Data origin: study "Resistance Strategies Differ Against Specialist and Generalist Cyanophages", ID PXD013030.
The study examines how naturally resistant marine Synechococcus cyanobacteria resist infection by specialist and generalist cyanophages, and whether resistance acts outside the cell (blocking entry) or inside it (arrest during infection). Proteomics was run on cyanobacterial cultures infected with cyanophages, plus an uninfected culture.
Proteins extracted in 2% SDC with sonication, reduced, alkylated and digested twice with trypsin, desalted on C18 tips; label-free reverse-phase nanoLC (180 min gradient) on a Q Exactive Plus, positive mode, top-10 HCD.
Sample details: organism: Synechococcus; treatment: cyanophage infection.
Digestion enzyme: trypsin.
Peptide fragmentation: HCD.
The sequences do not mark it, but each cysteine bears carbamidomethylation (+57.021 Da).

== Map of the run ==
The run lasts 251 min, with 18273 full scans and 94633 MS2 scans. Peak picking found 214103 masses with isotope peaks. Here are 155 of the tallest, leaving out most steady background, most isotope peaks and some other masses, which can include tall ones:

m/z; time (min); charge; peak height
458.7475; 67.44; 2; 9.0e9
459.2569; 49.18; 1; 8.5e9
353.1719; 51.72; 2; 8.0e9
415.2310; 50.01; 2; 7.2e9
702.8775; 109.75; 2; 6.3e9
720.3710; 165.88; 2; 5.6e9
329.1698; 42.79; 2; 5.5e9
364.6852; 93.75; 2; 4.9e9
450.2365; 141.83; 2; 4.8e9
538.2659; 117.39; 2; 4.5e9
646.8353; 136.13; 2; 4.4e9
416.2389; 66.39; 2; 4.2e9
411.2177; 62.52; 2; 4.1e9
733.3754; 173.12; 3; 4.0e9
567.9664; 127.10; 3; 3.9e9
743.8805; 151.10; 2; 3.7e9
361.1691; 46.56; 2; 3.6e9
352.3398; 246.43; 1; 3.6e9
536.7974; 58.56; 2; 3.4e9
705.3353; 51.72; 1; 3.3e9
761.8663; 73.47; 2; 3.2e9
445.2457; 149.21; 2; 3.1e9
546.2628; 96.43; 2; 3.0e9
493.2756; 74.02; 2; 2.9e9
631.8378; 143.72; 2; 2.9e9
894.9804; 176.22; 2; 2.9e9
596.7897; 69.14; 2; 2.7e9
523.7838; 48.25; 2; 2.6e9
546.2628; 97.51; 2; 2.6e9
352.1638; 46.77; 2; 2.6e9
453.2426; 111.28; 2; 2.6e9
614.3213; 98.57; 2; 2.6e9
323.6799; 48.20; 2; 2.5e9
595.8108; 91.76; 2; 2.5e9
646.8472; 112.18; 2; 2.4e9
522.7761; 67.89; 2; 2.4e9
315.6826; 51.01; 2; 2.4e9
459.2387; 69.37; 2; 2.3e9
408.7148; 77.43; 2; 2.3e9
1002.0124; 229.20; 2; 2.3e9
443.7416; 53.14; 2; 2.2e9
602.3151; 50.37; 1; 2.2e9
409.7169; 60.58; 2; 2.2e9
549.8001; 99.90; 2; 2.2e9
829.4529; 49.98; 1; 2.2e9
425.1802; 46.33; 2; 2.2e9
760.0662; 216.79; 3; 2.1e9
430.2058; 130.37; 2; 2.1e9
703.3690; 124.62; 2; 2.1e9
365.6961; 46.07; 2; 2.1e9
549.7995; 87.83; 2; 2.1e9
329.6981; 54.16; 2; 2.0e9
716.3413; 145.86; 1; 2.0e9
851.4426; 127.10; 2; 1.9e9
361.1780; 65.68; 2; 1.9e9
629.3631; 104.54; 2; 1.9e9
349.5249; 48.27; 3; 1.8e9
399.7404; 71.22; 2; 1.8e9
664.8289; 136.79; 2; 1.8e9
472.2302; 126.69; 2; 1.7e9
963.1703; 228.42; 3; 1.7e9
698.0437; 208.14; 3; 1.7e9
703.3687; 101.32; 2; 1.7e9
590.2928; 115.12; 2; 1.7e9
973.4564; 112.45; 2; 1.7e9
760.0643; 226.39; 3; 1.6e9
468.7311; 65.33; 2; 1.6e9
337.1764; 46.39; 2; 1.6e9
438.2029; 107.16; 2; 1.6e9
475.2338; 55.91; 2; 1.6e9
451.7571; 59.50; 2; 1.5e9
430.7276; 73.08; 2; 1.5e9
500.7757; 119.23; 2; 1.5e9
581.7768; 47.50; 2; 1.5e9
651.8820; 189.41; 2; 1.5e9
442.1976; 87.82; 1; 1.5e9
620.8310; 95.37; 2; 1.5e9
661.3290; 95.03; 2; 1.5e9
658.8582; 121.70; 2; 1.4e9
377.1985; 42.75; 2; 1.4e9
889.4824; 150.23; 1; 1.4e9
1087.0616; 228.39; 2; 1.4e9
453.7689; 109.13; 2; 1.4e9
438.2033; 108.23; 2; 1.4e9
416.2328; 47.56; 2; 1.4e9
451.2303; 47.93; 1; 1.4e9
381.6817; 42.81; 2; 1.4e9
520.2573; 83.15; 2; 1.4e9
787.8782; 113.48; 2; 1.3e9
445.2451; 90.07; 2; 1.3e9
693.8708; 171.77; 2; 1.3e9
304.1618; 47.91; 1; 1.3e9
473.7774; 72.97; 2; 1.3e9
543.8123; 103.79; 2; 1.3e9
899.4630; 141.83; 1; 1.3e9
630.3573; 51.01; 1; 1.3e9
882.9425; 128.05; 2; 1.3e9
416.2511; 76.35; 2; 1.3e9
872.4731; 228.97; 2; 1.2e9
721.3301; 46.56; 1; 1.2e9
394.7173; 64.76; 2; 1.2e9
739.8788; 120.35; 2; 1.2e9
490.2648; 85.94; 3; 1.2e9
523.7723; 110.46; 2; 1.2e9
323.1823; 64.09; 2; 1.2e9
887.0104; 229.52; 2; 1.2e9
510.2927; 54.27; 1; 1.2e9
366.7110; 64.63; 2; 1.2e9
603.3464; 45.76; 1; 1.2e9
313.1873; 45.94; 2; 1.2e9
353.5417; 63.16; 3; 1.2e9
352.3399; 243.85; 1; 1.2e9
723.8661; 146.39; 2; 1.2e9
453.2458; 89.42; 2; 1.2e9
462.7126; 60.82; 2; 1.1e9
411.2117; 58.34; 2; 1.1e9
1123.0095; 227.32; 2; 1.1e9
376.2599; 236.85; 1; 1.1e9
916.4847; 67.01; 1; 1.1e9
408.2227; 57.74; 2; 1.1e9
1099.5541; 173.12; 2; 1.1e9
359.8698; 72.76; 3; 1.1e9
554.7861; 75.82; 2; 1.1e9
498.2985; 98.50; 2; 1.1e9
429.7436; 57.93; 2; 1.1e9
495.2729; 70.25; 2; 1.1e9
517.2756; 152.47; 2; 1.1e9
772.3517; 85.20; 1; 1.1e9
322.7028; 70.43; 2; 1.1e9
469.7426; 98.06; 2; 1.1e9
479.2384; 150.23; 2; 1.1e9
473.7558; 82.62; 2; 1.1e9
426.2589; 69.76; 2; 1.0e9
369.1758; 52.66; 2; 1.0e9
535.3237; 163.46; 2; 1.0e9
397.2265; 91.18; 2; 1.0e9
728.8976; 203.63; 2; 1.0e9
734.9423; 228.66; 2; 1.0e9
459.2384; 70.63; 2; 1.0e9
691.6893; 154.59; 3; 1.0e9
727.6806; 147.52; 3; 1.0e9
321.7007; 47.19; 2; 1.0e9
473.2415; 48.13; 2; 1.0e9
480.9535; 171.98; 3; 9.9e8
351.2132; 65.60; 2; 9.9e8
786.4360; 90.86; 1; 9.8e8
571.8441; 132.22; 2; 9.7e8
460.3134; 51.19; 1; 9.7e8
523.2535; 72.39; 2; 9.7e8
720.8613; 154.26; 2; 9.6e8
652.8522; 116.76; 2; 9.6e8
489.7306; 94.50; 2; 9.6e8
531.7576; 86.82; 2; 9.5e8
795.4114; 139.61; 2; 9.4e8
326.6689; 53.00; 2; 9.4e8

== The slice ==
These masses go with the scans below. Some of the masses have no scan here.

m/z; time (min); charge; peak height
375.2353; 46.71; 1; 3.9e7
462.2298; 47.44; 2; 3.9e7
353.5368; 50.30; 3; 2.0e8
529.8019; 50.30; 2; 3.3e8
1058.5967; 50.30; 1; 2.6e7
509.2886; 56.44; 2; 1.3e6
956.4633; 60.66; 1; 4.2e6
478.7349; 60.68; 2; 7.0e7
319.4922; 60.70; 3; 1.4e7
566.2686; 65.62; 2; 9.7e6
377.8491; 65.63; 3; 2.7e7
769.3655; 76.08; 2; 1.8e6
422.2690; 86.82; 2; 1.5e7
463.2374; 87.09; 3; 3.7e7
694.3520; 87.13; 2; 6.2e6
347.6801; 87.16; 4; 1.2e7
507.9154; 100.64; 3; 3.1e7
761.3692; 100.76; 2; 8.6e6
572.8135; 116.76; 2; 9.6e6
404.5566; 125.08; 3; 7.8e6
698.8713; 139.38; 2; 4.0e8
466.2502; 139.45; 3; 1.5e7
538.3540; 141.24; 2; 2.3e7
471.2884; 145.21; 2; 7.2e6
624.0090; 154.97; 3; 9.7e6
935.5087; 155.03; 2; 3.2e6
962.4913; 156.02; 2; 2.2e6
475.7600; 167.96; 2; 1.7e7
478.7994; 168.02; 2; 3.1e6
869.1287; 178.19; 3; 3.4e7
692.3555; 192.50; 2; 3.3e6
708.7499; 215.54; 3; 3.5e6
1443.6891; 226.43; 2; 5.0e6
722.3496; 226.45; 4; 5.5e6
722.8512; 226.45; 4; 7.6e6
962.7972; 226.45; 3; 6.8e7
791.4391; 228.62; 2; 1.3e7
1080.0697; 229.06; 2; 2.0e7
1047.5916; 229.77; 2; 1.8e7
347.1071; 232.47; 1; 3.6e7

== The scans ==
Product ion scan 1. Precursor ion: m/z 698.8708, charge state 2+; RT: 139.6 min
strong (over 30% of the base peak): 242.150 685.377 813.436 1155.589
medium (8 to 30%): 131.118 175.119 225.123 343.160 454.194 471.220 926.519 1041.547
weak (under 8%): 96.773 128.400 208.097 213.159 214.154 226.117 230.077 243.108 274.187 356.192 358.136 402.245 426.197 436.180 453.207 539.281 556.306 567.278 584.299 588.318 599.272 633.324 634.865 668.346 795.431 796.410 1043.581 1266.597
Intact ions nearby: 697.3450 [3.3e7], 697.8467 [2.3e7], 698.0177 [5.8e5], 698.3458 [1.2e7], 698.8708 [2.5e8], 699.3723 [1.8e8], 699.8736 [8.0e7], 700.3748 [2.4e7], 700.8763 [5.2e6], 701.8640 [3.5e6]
Interpretation: LQNDIQPWQVR
Confidence: 99%
Fragment annotation:
mz,ion
175.119,y(1)
214.154,a(2)
225.123,b(2)-NH3
226.117,int QP
230.077,int ND
242.150,b(2)
243.108,int QN
274.187,y(2)
343.160,int NDI
356.192,b(3)
358.136,int QND
402.245,y(3)
453.207,b(4)-H2O
454.194,b(4)-NH3
471.220,b(4)
556.306,a(5)
567.278,b(5)-NH3
584.299,b(5)
588.318,y(4)
633.324,y(10)-H2O 2+
668.346,y(5)-NH3
685.377,y(5)
796.410,y(6)-NH3
813.436,y(6)
926.519,y(7)
1041.547,y(8)
1155.589,y(9)

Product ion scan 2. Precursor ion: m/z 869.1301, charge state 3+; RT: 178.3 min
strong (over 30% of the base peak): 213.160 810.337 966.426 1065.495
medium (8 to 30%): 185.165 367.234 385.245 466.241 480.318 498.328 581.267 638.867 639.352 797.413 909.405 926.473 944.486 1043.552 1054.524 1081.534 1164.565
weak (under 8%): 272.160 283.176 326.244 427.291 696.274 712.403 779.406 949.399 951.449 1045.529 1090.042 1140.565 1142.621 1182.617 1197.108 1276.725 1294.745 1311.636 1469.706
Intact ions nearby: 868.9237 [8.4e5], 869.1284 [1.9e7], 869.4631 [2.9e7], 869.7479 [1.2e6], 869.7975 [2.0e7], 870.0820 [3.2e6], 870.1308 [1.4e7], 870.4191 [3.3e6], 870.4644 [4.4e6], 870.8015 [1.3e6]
Interpretation: not identified

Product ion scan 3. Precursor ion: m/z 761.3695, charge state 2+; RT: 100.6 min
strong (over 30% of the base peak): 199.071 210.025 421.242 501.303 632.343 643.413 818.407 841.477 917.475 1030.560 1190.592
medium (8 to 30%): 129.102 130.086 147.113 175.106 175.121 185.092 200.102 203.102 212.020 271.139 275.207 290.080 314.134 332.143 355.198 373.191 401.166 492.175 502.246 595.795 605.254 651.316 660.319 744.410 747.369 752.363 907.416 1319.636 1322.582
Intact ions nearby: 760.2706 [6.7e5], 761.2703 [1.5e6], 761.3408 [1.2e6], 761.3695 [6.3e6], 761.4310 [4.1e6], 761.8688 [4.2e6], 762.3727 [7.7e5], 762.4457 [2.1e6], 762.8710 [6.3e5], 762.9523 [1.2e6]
Interpretation: TTECIVADMPEKK
Confidence: 99%
Fragment annotation:
mz,ion
129.102,y(1)-H2O
130.086,y(1)-NH3
147.113,y(1)
175.106,a(2)
185.092,b(2)-H2O
203.102,b(2)
275.207,y(2)
290.080,int EC
314.134,b(3)-H2O
332.143,b(3)
355.198,int PEK
373.191,int CIV
492.175,b(4)
501.303,y(4)
595.795,y(10) 2+
605.254,b(5)
632.343,y(5)
651.316,y(11)-H2O 2+
660.319,y(11) 2+
747.369,y(6)
752.363,precursor-H2O 2+
818.407,y(7)
917.475,y(8)
1030.560,y(9)
1190.592,y(10)
1319.636,y(11)

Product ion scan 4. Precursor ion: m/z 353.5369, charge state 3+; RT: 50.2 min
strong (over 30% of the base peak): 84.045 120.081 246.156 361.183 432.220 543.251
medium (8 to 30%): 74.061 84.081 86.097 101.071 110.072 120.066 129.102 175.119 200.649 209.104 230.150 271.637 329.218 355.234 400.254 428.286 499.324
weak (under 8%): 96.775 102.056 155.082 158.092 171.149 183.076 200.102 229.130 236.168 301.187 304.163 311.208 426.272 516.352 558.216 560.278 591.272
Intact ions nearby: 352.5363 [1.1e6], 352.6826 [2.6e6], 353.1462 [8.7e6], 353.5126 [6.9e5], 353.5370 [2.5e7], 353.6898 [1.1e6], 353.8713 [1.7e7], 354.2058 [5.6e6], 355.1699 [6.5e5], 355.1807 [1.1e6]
Interpretation: TKVVAQADAR
Confidence: 99%
Fragment annotation:
mz,ion
74.061,a(1)
84.045,Q-NH3 immonium
84.081,K-NH3 immonium
101.071,Q immonium
158.092,y(1)-NH3
175.119,y(1)
200.102,int AQ
229.130,y(2)-NH3
230.150,b(2)
246.156,y(2)
271.637,y(5)-H2O 2+
311.208,b(3)-H2O
329.218,b(3)
361.183,y(3)
428.286,b(4)
432.220,y(4)
499.324,b(5)
543.251,y(5)-NH3
560.278,y(5)

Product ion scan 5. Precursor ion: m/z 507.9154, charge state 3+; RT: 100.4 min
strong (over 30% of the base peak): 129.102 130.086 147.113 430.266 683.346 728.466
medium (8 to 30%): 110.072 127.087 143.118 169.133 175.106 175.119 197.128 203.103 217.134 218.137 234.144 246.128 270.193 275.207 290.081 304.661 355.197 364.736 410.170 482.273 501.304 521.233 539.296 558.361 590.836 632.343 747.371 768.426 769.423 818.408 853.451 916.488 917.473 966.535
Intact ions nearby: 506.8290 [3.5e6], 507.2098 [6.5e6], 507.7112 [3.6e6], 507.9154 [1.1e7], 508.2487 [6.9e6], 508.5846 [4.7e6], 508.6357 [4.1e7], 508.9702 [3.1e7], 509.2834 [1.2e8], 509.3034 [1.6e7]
The same neutral mass as scan 3, in a different charge state and at about the same time. Shared peaks include that scan's b(2), y(1), y(2), y(4), y(5), y(6), y(7) and y(8).
Interpretation: TTECIVADMPEKK
Confidence: 99%
Fragment annotation:
mz,ion
129.102,y(1)-H2O
130.086,y(1)-NH3
147.113,y(1)
175.106,a(2)
203.103,b(2)
275.207,y(2)
355.197,int PEK
501.304,y(4)
632.343,y(5)
747.371,y(6)
818.408,y(7)
917.473,y(8)

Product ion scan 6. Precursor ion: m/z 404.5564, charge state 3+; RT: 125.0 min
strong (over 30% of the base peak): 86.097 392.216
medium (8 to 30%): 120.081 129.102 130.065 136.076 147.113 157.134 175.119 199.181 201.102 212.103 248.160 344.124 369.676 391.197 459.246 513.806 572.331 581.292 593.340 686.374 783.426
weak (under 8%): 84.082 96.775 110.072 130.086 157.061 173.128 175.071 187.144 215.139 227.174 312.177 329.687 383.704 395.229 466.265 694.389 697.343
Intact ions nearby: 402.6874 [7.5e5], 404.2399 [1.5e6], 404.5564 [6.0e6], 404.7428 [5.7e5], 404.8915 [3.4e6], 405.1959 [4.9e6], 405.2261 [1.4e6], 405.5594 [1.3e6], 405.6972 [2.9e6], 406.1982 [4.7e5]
Interpretation: IISDPNLFHR
Confidence: 99%
Fragment annotation:
mz,ion
86.097,L/I immonium
110.072,H immonium
120.081,F immonium
175.119,y(1)
199.181,a(2)
212.103,int PN
227.174,b(2)
312.177,y(2)
383.704,y(6)-NH3 2+
392.216,y(6) 2+
459.246,y(3)
572.331,y(4)
686.374,y(5)
783.426,y(6)

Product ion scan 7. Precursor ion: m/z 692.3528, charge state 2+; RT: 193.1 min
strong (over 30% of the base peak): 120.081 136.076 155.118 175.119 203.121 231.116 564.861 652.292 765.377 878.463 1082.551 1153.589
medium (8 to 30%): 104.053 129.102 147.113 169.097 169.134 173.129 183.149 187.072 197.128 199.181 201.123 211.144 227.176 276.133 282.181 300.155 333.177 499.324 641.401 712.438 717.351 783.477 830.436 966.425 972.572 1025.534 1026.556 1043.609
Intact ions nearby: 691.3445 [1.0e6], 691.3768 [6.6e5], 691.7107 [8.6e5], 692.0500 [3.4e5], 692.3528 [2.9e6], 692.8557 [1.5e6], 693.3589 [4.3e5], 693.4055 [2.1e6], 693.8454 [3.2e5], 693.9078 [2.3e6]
Interpretation: VMAGFIIGFDGEK
Confidence: 99%
Fragment annotation:
mz,ion
104.053,M immonium
120.081,F immonium
129.102,y(1)-H2O
147.113,y(1)
187.072,int GE
199.181,int II-CO
203.121,a(2)
227.176,int II
231.116,b(2)
276.133,int AGF
333.177,y(3)
652.292,y(6)
765.377,y(7)
878.463,y(8)
1025.534,y(9)
1082.551,y(10)
1153.589,y(11)

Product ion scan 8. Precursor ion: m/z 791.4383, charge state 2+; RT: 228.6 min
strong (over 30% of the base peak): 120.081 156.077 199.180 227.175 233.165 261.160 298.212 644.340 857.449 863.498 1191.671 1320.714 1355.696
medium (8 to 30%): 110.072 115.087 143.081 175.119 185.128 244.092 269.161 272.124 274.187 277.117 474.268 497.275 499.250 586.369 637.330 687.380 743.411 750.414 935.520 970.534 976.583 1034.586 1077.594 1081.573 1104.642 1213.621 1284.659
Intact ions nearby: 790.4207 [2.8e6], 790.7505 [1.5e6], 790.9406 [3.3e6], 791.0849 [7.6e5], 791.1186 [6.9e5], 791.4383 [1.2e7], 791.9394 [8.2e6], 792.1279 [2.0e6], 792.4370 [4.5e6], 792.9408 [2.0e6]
Interpretation: LIAADQLNVFDLLH
Confidence: 99%
Fragment annotation:
mz,ion
110.072,H immonium
115.087,int AA-CO
120.081,F immonium
143.081,int AA
156.077,y(1)
185.128,int IA
199.180,a(2)
227.175,b(2)
244.092,int DQ
269.161,y(2)
298.212,b(3)
474.268,int LNVF
497.275,y(4)
644.340,y(5)
743.411,y(6)
857.449,y(7)
970.534,y(8)
1081.573,y(9)-NH3
1213.621,y(10)
1284.659,y(11)
1355.696,y(12)

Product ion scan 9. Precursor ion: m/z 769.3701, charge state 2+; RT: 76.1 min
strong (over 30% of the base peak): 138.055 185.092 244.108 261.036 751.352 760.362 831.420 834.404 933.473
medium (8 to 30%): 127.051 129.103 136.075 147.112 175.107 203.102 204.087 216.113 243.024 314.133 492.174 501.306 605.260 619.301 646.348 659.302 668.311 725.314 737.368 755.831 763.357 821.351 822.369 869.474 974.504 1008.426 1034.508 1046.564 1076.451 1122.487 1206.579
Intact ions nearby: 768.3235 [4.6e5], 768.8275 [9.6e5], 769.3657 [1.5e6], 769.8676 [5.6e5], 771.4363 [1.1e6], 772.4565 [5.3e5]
Relative to scan 3, this peptide measures about 16.00 Da heavier. Shared peaks include scan 3's b(2), b(4), b(5), y(1) and y(4). Moved by the same mass: that scan's y(6) to 763.357, y(7) to 834.404, y(8) to 933.473, y(9) to 1046.564, y(10) to 1206.579.
Interpretation: TTECIVADM(+15.99)PEKK
Confidence: 99%
Fragment annotation:
mz,ion
129.103,y(1)-H2O
147.112,y(1)
175.107,a(2)
185.092,b(2)-H2O
203.102,b(2)
314.133,b(3)-H2O
492.174,b(4)
501.306,y(4)
605.260,b(5)
659.302,y(11)-H2O 2+
668.311,y(11) 2+
737.368,precursor-CH4SO 2+
760.362,precursor-H2O 2+
763.357,y(6)
834.404,y(7)
869.474,y(8)-CH4SO
933.473,y(8)
1046.564,y(9)
1206.579,y(10)

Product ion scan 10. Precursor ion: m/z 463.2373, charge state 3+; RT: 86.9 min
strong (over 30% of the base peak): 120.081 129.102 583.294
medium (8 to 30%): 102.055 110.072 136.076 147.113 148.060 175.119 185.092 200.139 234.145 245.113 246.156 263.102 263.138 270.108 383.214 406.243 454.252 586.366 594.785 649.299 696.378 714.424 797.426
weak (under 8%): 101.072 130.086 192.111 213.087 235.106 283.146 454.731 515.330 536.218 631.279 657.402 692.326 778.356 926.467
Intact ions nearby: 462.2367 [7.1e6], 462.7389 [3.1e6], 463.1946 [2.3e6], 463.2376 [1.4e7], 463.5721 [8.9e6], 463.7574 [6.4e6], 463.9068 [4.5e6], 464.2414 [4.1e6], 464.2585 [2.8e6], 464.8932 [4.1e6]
Interpretation: AKFDETAEAHIR
Confidence: 85%
Fragment annotation:
mz,ion
102.055,E immonium
110.072,H immonium
120.081,F immonium
175.119,y(1)
200.139,b(2)
454.731,y(8)-H2O 2+
594.785,y(10) 2+
692.326,b(6)
696.378,y(6)
797.426,y(7)
926.467,y(8)

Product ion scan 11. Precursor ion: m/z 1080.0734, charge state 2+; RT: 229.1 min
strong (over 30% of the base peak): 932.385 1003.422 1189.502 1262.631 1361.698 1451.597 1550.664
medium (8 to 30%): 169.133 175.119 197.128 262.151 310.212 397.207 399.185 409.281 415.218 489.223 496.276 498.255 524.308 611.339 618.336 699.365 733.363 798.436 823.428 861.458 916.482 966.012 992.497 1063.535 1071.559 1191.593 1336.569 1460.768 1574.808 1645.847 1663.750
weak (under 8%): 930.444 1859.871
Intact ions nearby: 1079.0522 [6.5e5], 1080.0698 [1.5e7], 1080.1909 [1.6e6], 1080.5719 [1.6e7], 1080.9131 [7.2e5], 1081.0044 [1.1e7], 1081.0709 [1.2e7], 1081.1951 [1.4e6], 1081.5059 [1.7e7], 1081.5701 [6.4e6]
Interpretation: LDVSVANVVAQAMKE(+14.02)WATGR
Confidence: 80%
Fragment annotation:
mz,ion
175.119,y(1)
397.207,b(4)-H2O
415.218,b(4)
496.276,b(5)-H2O
699.365,b(7)
733.363,y(6)
798.436,b(8)
823.428,y(15) 2+
861.458,y(7)
916.482,y(17) 2+
966.012,y(18) 2+
992.497,y(8)
1063.535,y(9)
1071.559,precursor-NH3 2+
1191.593,y(10)
1262.631,y(11)
1361.698,y(12)
1460.768,y(13)
1574.808,y(14)
1645.847,y(15)

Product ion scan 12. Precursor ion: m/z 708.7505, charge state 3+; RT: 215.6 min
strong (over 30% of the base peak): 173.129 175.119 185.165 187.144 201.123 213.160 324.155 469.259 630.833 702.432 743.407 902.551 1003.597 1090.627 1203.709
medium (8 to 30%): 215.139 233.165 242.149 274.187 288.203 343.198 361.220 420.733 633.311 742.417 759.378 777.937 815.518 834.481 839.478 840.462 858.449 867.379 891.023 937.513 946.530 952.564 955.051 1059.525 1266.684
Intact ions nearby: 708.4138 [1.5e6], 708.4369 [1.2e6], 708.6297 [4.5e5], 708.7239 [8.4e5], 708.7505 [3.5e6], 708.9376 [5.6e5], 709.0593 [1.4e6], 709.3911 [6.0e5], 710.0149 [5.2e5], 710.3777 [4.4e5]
Interpretation: TIQLLAFLQHLKAEQELK as its M+1 isotope
Confidence: 80%
Fragment annotation:
mz,ion
187.144,a(2)
215.139,b(2)
343.198,b(3)
742.417,y(12) 2+
777.937,y(13) 2+
834.481,y(14) 2+
891.023,y(15) 2+
946.530,y(16)-NH3 2+
955.051,y(16) 2+

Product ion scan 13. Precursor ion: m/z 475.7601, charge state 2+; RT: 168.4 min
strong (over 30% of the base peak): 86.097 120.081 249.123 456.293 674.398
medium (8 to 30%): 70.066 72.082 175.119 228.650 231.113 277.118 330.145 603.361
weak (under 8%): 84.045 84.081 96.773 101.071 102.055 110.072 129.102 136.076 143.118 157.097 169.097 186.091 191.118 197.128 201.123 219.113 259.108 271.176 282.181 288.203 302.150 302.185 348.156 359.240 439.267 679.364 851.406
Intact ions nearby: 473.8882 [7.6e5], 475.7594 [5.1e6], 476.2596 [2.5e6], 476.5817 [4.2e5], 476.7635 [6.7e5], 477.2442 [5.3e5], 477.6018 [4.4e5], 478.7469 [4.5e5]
Interpretation: EFAFPAIR
Confidence: 99%
Fragment annotation:
mz,ion
70.066,P immonium
84.045,E-H2O immonium
86.097,L/I immonium
102.055,a(1)
120.081,F immonium
169.097,int PA
175.119,y(1)
191.118,int FA-CO
219.113,int FA
228.650,y(4) 2+
249.123,a(2)
259.108,b(2)-H2O
271.176,y(2)-NH3
277.118,b(2)
282.181,int PAI
288.203,y(2)
302.185,y(5) 2+
330.145,b(3)-H2O
348.156,b(3)
359.240,y(3)
439.267,y(4)-NH3
456.293,y(4)
603.361,y(5)
674.398,y(6)

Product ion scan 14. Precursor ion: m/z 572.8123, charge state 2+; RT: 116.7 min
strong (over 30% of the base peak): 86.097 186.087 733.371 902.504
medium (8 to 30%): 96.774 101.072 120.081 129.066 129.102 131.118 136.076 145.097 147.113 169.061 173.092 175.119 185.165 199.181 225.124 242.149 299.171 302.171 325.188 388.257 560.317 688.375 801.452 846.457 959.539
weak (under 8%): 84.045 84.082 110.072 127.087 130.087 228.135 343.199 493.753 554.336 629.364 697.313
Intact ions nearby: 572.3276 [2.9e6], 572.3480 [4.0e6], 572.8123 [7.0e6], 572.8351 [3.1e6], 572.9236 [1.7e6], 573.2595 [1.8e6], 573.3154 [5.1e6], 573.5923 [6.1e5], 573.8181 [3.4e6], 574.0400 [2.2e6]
Interpretation: GQLITEDAGLK
Confidence: 99%
Fragment annotation:
mz,ion
84.045,E-H2O immonium
84.082,K-NH3 immonium
86.097,L/I immonium
101.072,Q immonium
129.066,int AG
129.102,y(1)-H2O
130.087,y(1)-NH3
147.113,y(1)
169.061,b(2)-NH3
186.087,b(2)
242.149,int QL
299.171,b(3)
388.257,y(4)
733.371,y(7)
846.457,y(8)
959.539,y(9)

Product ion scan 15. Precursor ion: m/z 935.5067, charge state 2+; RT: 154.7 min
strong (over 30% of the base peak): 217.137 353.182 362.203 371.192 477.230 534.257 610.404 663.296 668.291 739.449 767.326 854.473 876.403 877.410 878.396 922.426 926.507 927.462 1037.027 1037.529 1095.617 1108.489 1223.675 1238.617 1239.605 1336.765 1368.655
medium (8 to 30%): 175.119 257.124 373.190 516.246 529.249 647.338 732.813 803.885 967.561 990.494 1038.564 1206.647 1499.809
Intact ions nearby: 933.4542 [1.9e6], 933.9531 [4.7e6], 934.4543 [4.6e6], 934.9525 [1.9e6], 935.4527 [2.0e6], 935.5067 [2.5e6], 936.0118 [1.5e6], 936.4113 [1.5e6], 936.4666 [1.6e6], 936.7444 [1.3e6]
Interpretation: ELQYLQGAIDEPKRPL
Confidence: 99%
Fragment annotation:
mz,ion
257.124,int QGA
353.182,b(3)-H2O
371.192,b(3)
516.246,b(4)-H2O
534.257,b(4)
610.404,y(5)
647.338,b(5)
739.449,y(6)
854.473,y(7)
926.507,precursor-H2O 2+
967.561,y(8)
1095.617,y(10)
1206.647,y(11)-NH3
1223.675,y(11)
1336.765,y(12)
1499.809,y(13)

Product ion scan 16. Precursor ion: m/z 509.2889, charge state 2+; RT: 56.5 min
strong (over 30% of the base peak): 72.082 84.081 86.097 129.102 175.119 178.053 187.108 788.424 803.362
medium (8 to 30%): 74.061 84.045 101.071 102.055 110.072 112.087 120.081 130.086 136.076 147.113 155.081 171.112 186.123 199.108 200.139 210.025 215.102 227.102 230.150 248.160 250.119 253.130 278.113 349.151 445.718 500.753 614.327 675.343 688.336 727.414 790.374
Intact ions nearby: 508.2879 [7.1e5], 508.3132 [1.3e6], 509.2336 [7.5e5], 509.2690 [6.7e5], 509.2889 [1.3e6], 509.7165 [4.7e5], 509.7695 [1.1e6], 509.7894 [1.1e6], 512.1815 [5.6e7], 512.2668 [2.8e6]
Interpretation: TKLGNTEVR
Confidence: 90%
Fragment annotation:
mz,ion
72.082,V immonium
74.061,a(1)
84.045,E-H2O immonium
84.081,K-NH3 immonium
86.097,L/I immonium
102.055,E immonium
112.087,R-NH3 immonium
175.119,y(1)
230.150,b(2)
675.343,y(6)
788.424,y(7)

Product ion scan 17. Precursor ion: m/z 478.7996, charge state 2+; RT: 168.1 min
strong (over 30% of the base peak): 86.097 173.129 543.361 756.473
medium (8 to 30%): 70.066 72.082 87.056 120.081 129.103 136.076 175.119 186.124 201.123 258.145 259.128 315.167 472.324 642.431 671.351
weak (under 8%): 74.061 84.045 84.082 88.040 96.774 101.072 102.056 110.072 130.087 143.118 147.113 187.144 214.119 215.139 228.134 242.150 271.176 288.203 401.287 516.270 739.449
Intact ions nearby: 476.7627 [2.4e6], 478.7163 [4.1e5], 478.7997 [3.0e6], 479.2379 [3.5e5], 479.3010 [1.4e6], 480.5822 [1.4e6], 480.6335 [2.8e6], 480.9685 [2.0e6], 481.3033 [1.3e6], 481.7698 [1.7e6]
Interpretation: SLNVAALIR
Confidence: 99%
Fragment annotation:
mz,ion
72.082,V immonium
86.097,L/I immonium
87.056,N immonium
173.129,a(2)
175.119,y(1)
186.124,int NV-CO
201.123,b(2)
214.119,int NV
228.134,int LN
242.150,int VAA
271.176,y(2)-NH3
288.203,y(2)
315.167,b(3)
401.287,y(3)
472.324,y(4)
543.361,y(5)
642.431,y(6)
739.449,y(7)-NH3
756.473,y(7)

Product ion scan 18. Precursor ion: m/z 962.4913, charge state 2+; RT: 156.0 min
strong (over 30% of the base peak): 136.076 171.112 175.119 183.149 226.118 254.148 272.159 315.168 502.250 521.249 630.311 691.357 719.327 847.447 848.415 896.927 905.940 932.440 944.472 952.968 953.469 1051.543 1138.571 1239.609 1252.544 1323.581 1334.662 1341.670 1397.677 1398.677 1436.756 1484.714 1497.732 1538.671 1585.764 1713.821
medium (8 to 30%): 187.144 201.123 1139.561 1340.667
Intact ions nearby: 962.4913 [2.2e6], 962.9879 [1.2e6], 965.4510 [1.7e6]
Interpretation: LPQTSGTTSGFGVGLSVCR
Confidence: 90%
Fragment annotation:
mz,ion
171.112,int GL
175.119,y(1)
183.149,a(2)
201.123,int LS
226.118,int PQ
521.249,y(4)
691.357,y(6)
847.447,y(8)
848.415,y(17)-H2O 2+
896.927,y(18)-H2O 2+
905.940,y(18) 2+
953.469,precursor-H2O 2+
1051.543,y(10)
1138.571,y(11)
1239.609,y(12)
1340.667,y(13)
1341.670,y(13) 13C
1397.677,y(14)
1398.677,y(14) 13C
1484.714,y(15)
1585.764,y(16)
1713.821,y(17)

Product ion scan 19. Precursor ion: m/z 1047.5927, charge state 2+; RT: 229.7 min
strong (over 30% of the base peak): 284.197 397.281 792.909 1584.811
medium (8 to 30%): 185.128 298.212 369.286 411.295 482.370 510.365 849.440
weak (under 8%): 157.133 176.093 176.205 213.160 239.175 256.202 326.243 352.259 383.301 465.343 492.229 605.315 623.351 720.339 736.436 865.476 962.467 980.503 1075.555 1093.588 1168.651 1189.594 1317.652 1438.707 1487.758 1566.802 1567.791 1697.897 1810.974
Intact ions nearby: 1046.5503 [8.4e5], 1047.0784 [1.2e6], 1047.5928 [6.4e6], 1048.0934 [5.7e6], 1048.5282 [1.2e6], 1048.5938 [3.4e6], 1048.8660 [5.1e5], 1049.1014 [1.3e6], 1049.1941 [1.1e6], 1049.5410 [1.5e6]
Interpretation: unassigned

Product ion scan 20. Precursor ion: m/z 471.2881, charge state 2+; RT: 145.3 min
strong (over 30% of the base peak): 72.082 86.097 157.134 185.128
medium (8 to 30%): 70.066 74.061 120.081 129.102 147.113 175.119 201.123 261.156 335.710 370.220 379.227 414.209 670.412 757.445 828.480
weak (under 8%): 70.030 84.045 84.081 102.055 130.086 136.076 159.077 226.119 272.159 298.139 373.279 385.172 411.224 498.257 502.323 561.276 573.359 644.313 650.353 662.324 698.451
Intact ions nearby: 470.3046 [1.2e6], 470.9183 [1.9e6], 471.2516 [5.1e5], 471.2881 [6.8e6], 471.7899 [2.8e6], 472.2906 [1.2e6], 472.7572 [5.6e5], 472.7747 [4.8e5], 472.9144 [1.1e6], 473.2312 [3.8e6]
Interpretation: LASPAELLK
Confidence: 99%
Fragment annotation:
mz,ion
70.066,P immonium
84.045,E-H2O immonium
84.081,K-NH3 immonium
86.097,L/I immonium
102.055,E immonium
129.102,y(1)-H2O
130.086,y(1)-NH3
147.113,y(1)
157.134,a(2)
159.077,int AS
185.128,b(2)
272.159,b(3)
298.139,int PAE
335.710,y(6) 2+
370.220,y(7)-H2O 2+
373.279,y(3)
379.227,y(7) 2+
385.172,int SPAE
411.224,int PAEL
502.323,y(4)
573.359,y(5)
670.412,y(6)
757.445,y(7)
828.480,y(8)

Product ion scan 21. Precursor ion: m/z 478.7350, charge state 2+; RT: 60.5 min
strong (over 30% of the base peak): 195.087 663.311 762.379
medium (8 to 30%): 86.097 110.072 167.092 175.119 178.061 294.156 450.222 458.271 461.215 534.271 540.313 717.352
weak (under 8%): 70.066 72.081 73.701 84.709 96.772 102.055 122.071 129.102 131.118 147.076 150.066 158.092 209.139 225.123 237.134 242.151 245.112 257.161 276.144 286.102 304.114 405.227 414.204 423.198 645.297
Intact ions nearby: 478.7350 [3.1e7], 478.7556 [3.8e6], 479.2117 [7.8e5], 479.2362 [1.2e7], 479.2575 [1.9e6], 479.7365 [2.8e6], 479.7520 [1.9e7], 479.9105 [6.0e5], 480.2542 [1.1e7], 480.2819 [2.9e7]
Interpretation: GHVEEMVR
Confidence: 99%
Fragment annotation:
mz,ion
72.081,V immonium
102.055,E immonium
110.072,H immonium
158.092,y(1)-NH3
167.092,a(2)
175.119,y(1)
195.087,b(2)
209.139,int HV-CO
237.134,int HV
257.161,y(2)-NH3
276.144,b(3)-H2O
294.156,b(3)
405.227,y(3)
423.198,b(4)
450.222,y(7) 2+
534.271,y(4)
645.297,y(5)-H2O
663.311,y(5)
762.379,y(6)

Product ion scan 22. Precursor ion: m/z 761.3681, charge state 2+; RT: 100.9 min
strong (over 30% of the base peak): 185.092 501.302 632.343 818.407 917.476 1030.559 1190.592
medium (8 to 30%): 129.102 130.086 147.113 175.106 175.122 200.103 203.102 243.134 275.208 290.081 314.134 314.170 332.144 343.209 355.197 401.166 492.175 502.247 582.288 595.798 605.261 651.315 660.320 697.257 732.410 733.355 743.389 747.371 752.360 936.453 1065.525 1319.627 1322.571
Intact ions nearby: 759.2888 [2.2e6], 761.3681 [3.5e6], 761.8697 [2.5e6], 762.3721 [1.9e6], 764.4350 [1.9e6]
The same neutral mass as scan 5, in a different charge state. Shared peaks include scan 5's b(2), y(1), y(2), y(4), y(5), y(6), y(7) and y(8).
Interpretation: TTECIVADMPEKK
Confidence: 99%
Fragment annotation:
mz,ion
129.102,y(1)-H2O
130.086,y(1)-NH3
147.113,y(1)
175.106,a(2)
185.092,b(2)-H2O
203.102,b(2)
275.208,y(2)
290.081,int EC
314.134,b(3)-H2O
332.144,b(3)
355.197,int PEK
492.175,b(4)
501.302,y(4)
595.798,y(10) 2+
605.261,b(5)
632.343,y(5)
651.315,y(11)-H2O 2+
660.320,y(11) 2+
747.371,y(6)
752.360,precursor-H2O 2+
818.407,y(7)
917.476,y(8)
1030.559,y(9)
1190.592,y(10)
1319.627,y(11)

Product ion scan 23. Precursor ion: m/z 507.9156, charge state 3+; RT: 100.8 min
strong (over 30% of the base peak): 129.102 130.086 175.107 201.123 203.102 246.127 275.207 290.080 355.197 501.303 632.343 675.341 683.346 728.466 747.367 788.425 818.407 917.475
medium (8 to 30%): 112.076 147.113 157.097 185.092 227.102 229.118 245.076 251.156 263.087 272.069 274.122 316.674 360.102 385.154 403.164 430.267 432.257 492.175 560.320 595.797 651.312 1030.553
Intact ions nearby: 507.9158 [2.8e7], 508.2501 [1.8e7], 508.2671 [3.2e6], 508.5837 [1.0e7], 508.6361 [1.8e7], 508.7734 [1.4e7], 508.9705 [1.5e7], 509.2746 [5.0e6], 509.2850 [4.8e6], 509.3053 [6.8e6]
The same neutral mass as scan 3, at another charge and at about the same time. The peaks in common include that scan's y(2), y(4), y(5), y(6), y(7), y(8), y(9) and y(10) 2+.
Interpretation: TTECIVADMPEKK
Confidence: 99%
Fragment annotation:
mz,ion
129.102,y(1)-H2O
130.086,y(1)-NH3
147.113,y(1)
175.107,a(2)
185.092,b(2)-H2O
203.102,b(2)
227.102,int PE
246.127,int CI-CO
251.156,y(4) 2+
272.069,int EC-H2O
274.122,int CI
275.207,y(2)
290.080,int EC
316.674,y(5) 2+
355.197,int PEK
385.154,int ECI-H2O
403.164,int ECI
492.175,b(4)
501.303,y(4)
595.797,y(10) 2+
632.343,y(5)
651.312,y(11)-H2O 2+
747.367,y(6)
818.407,y(7)
917.475,y(8)
1030.553,y(9)

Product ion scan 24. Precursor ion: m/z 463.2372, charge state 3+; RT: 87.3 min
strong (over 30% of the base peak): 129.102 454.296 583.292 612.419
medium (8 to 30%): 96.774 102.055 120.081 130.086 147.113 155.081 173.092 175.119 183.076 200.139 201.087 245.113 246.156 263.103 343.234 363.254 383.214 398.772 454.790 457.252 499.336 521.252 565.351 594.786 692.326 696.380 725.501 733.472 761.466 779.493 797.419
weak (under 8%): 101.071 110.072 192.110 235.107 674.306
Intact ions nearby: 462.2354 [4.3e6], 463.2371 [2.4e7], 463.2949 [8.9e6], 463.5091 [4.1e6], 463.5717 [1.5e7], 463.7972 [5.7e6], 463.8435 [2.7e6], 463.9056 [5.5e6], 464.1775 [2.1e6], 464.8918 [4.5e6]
Same precursor as scan 10 and at about the same time. Shared peaks include that scan's b(2), b(6), y(1), y(6) and y(10) 2+.
Interpretation: AKFDETAEAHIR
Confidence: 85%
Fragment annotation:
mz,ion
102.055,E immonium
110.072,H immonium
120.081,F immonium
175.119,y(1)
200.139,b(2)
521.252,y(9) 2+
594.786,y(10) 2+
692.326,b(6)
696.380,y(6)

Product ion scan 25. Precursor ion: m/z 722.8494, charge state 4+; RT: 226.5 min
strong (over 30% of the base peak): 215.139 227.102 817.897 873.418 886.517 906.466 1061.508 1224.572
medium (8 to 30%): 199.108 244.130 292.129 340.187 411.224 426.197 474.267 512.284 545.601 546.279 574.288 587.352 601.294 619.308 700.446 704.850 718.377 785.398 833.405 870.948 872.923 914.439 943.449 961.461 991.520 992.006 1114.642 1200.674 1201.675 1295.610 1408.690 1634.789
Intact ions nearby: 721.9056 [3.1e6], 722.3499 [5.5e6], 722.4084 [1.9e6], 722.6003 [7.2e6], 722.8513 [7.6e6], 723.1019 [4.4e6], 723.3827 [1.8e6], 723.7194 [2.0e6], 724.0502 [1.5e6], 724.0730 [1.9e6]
Interpretation: AGFDTLVEAGYQPELAYFECLHEVK as its M+2 isotope
Confidence: 90%
Fragment annotation:
mz,ion
199.108,int PE-CO
215.139,int TL
227.102,int PE
292.129,int YQ
340.187,int PEL
411.224,int PELA
512.284,y(4)
545.601,y(13) 3+
574.288,int PELAY
704.850,y(11) 2+
785.398,y(6)
817.897,y(13) 2+
833.405,b(8)
872.923,y(14)-H2O 2+
873.418,y(14)-NH3 2+
914.439,y(7)
943.449,b(10)-H2O
961.461,b(10)
1061.508,y(8)
1224.572,y(9)
1295.610,y(10)
1408.690,y(11)
1634.789,y(13)

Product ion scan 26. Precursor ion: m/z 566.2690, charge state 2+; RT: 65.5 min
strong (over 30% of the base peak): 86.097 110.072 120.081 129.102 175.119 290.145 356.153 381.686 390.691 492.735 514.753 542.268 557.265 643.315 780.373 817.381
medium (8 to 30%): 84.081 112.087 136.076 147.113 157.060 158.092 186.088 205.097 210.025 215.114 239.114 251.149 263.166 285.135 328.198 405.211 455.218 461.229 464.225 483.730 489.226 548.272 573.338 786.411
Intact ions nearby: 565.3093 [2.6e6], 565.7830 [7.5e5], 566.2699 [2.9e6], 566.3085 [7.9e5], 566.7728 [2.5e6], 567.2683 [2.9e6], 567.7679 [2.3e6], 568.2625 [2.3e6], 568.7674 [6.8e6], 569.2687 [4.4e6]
Interpretation: FGFHTHTER
Confidence: 99%
Fragment annotation:
mz,ion
110.072,H immonium
112.087,R-NH3 immonium
120.081,F immonium
158.092,y(1)-NH3
175.119,y(1)
205.097,b(2)
239.114,int HT
285.135,int FH
381.686,y(6)-H2O 2+
390.691,y(6) 2+
405.211,y(3)
455.218,y(7)-H2O 2+
461.229,a(4)
464.225,y(7) 2+
483.730,y(8)-H2O 2+
489.226,b(4)
492.735,y(8) 2+
542.268,y(4)
557.265,precursor-H2O 2+
643.315,y(5)
780.373,y(6)

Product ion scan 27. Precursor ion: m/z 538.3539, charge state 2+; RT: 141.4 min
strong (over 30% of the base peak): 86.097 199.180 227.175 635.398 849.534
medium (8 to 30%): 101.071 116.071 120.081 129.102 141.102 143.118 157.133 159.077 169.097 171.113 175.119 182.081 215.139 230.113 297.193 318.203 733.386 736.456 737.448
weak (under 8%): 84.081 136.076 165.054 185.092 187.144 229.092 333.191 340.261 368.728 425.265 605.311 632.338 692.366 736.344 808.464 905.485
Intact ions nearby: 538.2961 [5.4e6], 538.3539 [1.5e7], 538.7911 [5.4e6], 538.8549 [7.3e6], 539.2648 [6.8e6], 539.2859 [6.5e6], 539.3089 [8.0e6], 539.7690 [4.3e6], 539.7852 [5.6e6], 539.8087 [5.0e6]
Interpretation: LILTPIIHR
Confidence: 98%
Fragment annotation:
mz,ion
86.097,L/I immonium
175.119,y(1)
187.144,int LT-CO
199.180,a(2)
215.139,int LT
227.175,b(2)
318.203,y(5) 2+
340.261,b(3)
368.728,y(6) 2+
425.265,y(3)
635.398,y(5)
736.456,y(6)
849.534,y(7)

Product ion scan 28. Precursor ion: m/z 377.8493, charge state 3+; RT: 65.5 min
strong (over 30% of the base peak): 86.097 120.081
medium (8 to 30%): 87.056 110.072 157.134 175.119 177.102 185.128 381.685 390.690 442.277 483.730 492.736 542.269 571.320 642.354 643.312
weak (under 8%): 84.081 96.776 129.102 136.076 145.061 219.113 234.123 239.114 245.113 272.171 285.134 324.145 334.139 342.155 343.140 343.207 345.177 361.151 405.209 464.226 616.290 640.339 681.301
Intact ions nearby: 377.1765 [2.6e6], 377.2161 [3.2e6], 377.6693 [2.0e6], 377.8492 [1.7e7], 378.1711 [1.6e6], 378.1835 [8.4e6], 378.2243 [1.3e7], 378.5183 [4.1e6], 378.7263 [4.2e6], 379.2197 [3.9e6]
The same neutral mass as scan 26, in a different charge state and at about the same time. The peaks in common include that scan's y(1), y(3), y(4), y(5), y(6) 2+, y(7) 2+ and y(8) 2+.
Interpretation: FGFHTHTER
Confidence: 99%
Fragment annotation:
mz,ion
110.072,H immonium
120.081,F immonium
175.119,y(1)
177.102,a(2)
239.114,int HT
245.113,b(4) 2+
285.134,int FH
342.155,int GFH
381.685,y(6)-H2O 2+
390.690,y(6) 2+
405.209,y(3)
464.226,y(7) 2+
483.730,y(8)-H2O 2+
492.736,y(8) 2+
542.269,y(4)
643.312,y(5)

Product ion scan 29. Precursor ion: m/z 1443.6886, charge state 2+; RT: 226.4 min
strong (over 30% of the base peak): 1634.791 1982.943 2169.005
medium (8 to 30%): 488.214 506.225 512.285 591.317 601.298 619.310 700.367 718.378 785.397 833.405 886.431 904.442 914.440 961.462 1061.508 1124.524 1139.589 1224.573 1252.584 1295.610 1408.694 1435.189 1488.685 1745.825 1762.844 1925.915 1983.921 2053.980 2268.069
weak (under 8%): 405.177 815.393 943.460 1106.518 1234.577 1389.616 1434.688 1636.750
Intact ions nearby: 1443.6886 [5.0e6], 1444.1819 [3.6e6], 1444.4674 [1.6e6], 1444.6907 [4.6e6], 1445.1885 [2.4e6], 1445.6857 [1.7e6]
Interpretation: AGFDTLVEAGYQPELAYFECLHEVK
Confidence: 99%
Fragment annotation:
mz,ion
512.285,y(4)
785.397,y(6)
815.393,b(8)-H2O
833.405,b(8)
886.431,b(9)-H2O
904.442,b(9)
914.440,y(7)
943.460,b(10)-H2O
961.462,b(10)
1061.508,y(8)
1106.518,b(11)-H2O
1124.524,b(11)
1224.573,y(9)
1234.577,b(12)-H2O
1252.584,b(12)
1295.610,y(10)
1408.694,y(11)
1434.688,precursor-H2O 2+
1435.189,precursor-H2O 2+ 13C
1634.791,y(13)
1745.825,y(14)-NH3
1762.844,y(14)
1925.915,y(15)
1982.943,y(16)
2053.980,y(17)

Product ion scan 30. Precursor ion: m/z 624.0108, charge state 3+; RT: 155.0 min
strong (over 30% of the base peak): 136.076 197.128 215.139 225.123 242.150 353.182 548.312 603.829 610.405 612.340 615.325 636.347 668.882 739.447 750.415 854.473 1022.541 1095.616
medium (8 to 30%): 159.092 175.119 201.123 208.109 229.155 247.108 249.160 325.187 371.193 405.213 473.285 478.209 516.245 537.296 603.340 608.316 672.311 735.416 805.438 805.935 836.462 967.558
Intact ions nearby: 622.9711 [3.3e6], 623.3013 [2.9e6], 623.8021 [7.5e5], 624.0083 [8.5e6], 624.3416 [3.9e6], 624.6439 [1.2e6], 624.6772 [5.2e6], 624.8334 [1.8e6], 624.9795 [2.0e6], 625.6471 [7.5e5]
The same neutral mass as scan 15, at another charge and at about the same time. Shared peaks include that scan's b(3), y(5), y(6), y(7), y(8) and y(10).
Interpretation: ELQYLQGAIDEPKRPL
Confidence: 99%
Fragment annotation:
mz,ion
136.076,Y immonium
215.139,a(2)
225.123,b(2)-H2O
229.155,y(2)
242.150,int LQ
353.182,b(3)-H2O
371.193,b(3)
405.213,int LQY
516.245,b(4)-H2O
548.312,y(10) 2+
603.340,y(11)-H2O 2+
603.829,y(11)-NH3 2+
610.405,y(5)
612.340,y(11) 2+
668.882,y(12) 2+
739.447,y(6)
750.415,y(13) 2+
805.438,y(14)-H2O 2+
805.935,y(14)-NH3 2+
836.462,y(7)-H2O
854.473,y(7)
967.558,y(8)
1095.616,y(10)

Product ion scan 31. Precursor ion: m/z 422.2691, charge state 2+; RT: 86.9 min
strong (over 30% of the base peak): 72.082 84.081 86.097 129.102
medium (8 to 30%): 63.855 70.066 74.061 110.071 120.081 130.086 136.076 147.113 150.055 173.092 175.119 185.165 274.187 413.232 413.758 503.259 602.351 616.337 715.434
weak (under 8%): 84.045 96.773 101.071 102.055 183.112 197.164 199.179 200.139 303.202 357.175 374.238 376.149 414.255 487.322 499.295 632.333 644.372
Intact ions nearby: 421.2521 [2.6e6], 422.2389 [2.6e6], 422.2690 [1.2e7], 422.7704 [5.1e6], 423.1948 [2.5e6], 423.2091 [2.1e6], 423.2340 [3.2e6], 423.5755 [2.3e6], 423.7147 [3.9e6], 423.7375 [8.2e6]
Interpretation: KLDLAGVK
Confidence: 99%
Fragment annotation:
mz,ion
72.082,V immonium
84.081,K-NH3 immonium
86.097,L/I immonium
129.102,y(1)-H2O
130.086,y(1)-NH3
147.113,y(1)
303.202,y(3)
357.175,int DLAG
374.238,y(4)
413.758,precursor-NH3 2+
487.322,y(5)
602.351,y(6)
715.434,y(7)

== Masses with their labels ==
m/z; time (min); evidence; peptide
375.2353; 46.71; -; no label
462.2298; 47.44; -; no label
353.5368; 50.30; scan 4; TKVVAQADAR
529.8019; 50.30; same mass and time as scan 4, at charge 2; TKVVAQADAR
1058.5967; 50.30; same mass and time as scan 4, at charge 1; TKVVAQADAR
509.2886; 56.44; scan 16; TKLGNTEVR
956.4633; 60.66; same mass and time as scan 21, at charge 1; GHVEEMVR
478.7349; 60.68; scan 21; GHVEEMVR
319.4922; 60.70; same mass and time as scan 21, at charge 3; GHVEEMVR
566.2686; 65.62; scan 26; FGFHTHTER
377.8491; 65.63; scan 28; FGFHTHTER
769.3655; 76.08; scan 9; TTECIVADM(+15.99)PEKK
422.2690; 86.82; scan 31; KLDLAGVK
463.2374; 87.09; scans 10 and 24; AKFDETAEAHIR
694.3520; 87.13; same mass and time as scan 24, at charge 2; AKFDETAEAHIR
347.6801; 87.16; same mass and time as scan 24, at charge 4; AKFDETAEAHIR
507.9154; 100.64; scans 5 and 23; TTECIVADMPEKK
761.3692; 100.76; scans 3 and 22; TTECIVADMPEKK
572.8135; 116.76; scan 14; GQLITEDAGLK
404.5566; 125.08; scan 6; IISDPNLFHR
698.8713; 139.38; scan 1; LQNDIQPWQVR
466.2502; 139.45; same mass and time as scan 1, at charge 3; LQNDIQPWQVR
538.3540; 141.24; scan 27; LILTPIIHR
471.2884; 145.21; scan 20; LASPAELLK
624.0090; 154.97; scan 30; ELQYLQGAIDEPKRPL
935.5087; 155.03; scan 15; ELQYLQGAIDEPKRPL
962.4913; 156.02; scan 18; LPQTSGTTSGFGVGLSVCR
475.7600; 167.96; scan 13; EFAFPAIR
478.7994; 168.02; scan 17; SLNVAALIR
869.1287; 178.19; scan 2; no label
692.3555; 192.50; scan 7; VMAGFIIGFDGEK
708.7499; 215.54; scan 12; TIQLLAFLQHLKAEQELK as its M+1 isotope (uncertain)
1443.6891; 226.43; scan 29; AGFDTLVEAGYQPELAYFECLHEVK
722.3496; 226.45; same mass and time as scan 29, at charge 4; AGFDTLVEAGYQPELAYFECLHEVK
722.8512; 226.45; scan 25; AGFDTLVEAGYQPELAYFECLHEVK as its M+2 isotope
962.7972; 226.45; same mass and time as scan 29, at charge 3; AGFDTLVEAGYQPELAYFECLHEVK
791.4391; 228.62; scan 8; LIAADQLNVFDLLH
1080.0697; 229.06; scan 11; LDVSVANVVAQAMKE(+14.02)WATGR (uncertain)
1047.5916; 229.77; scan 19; no label
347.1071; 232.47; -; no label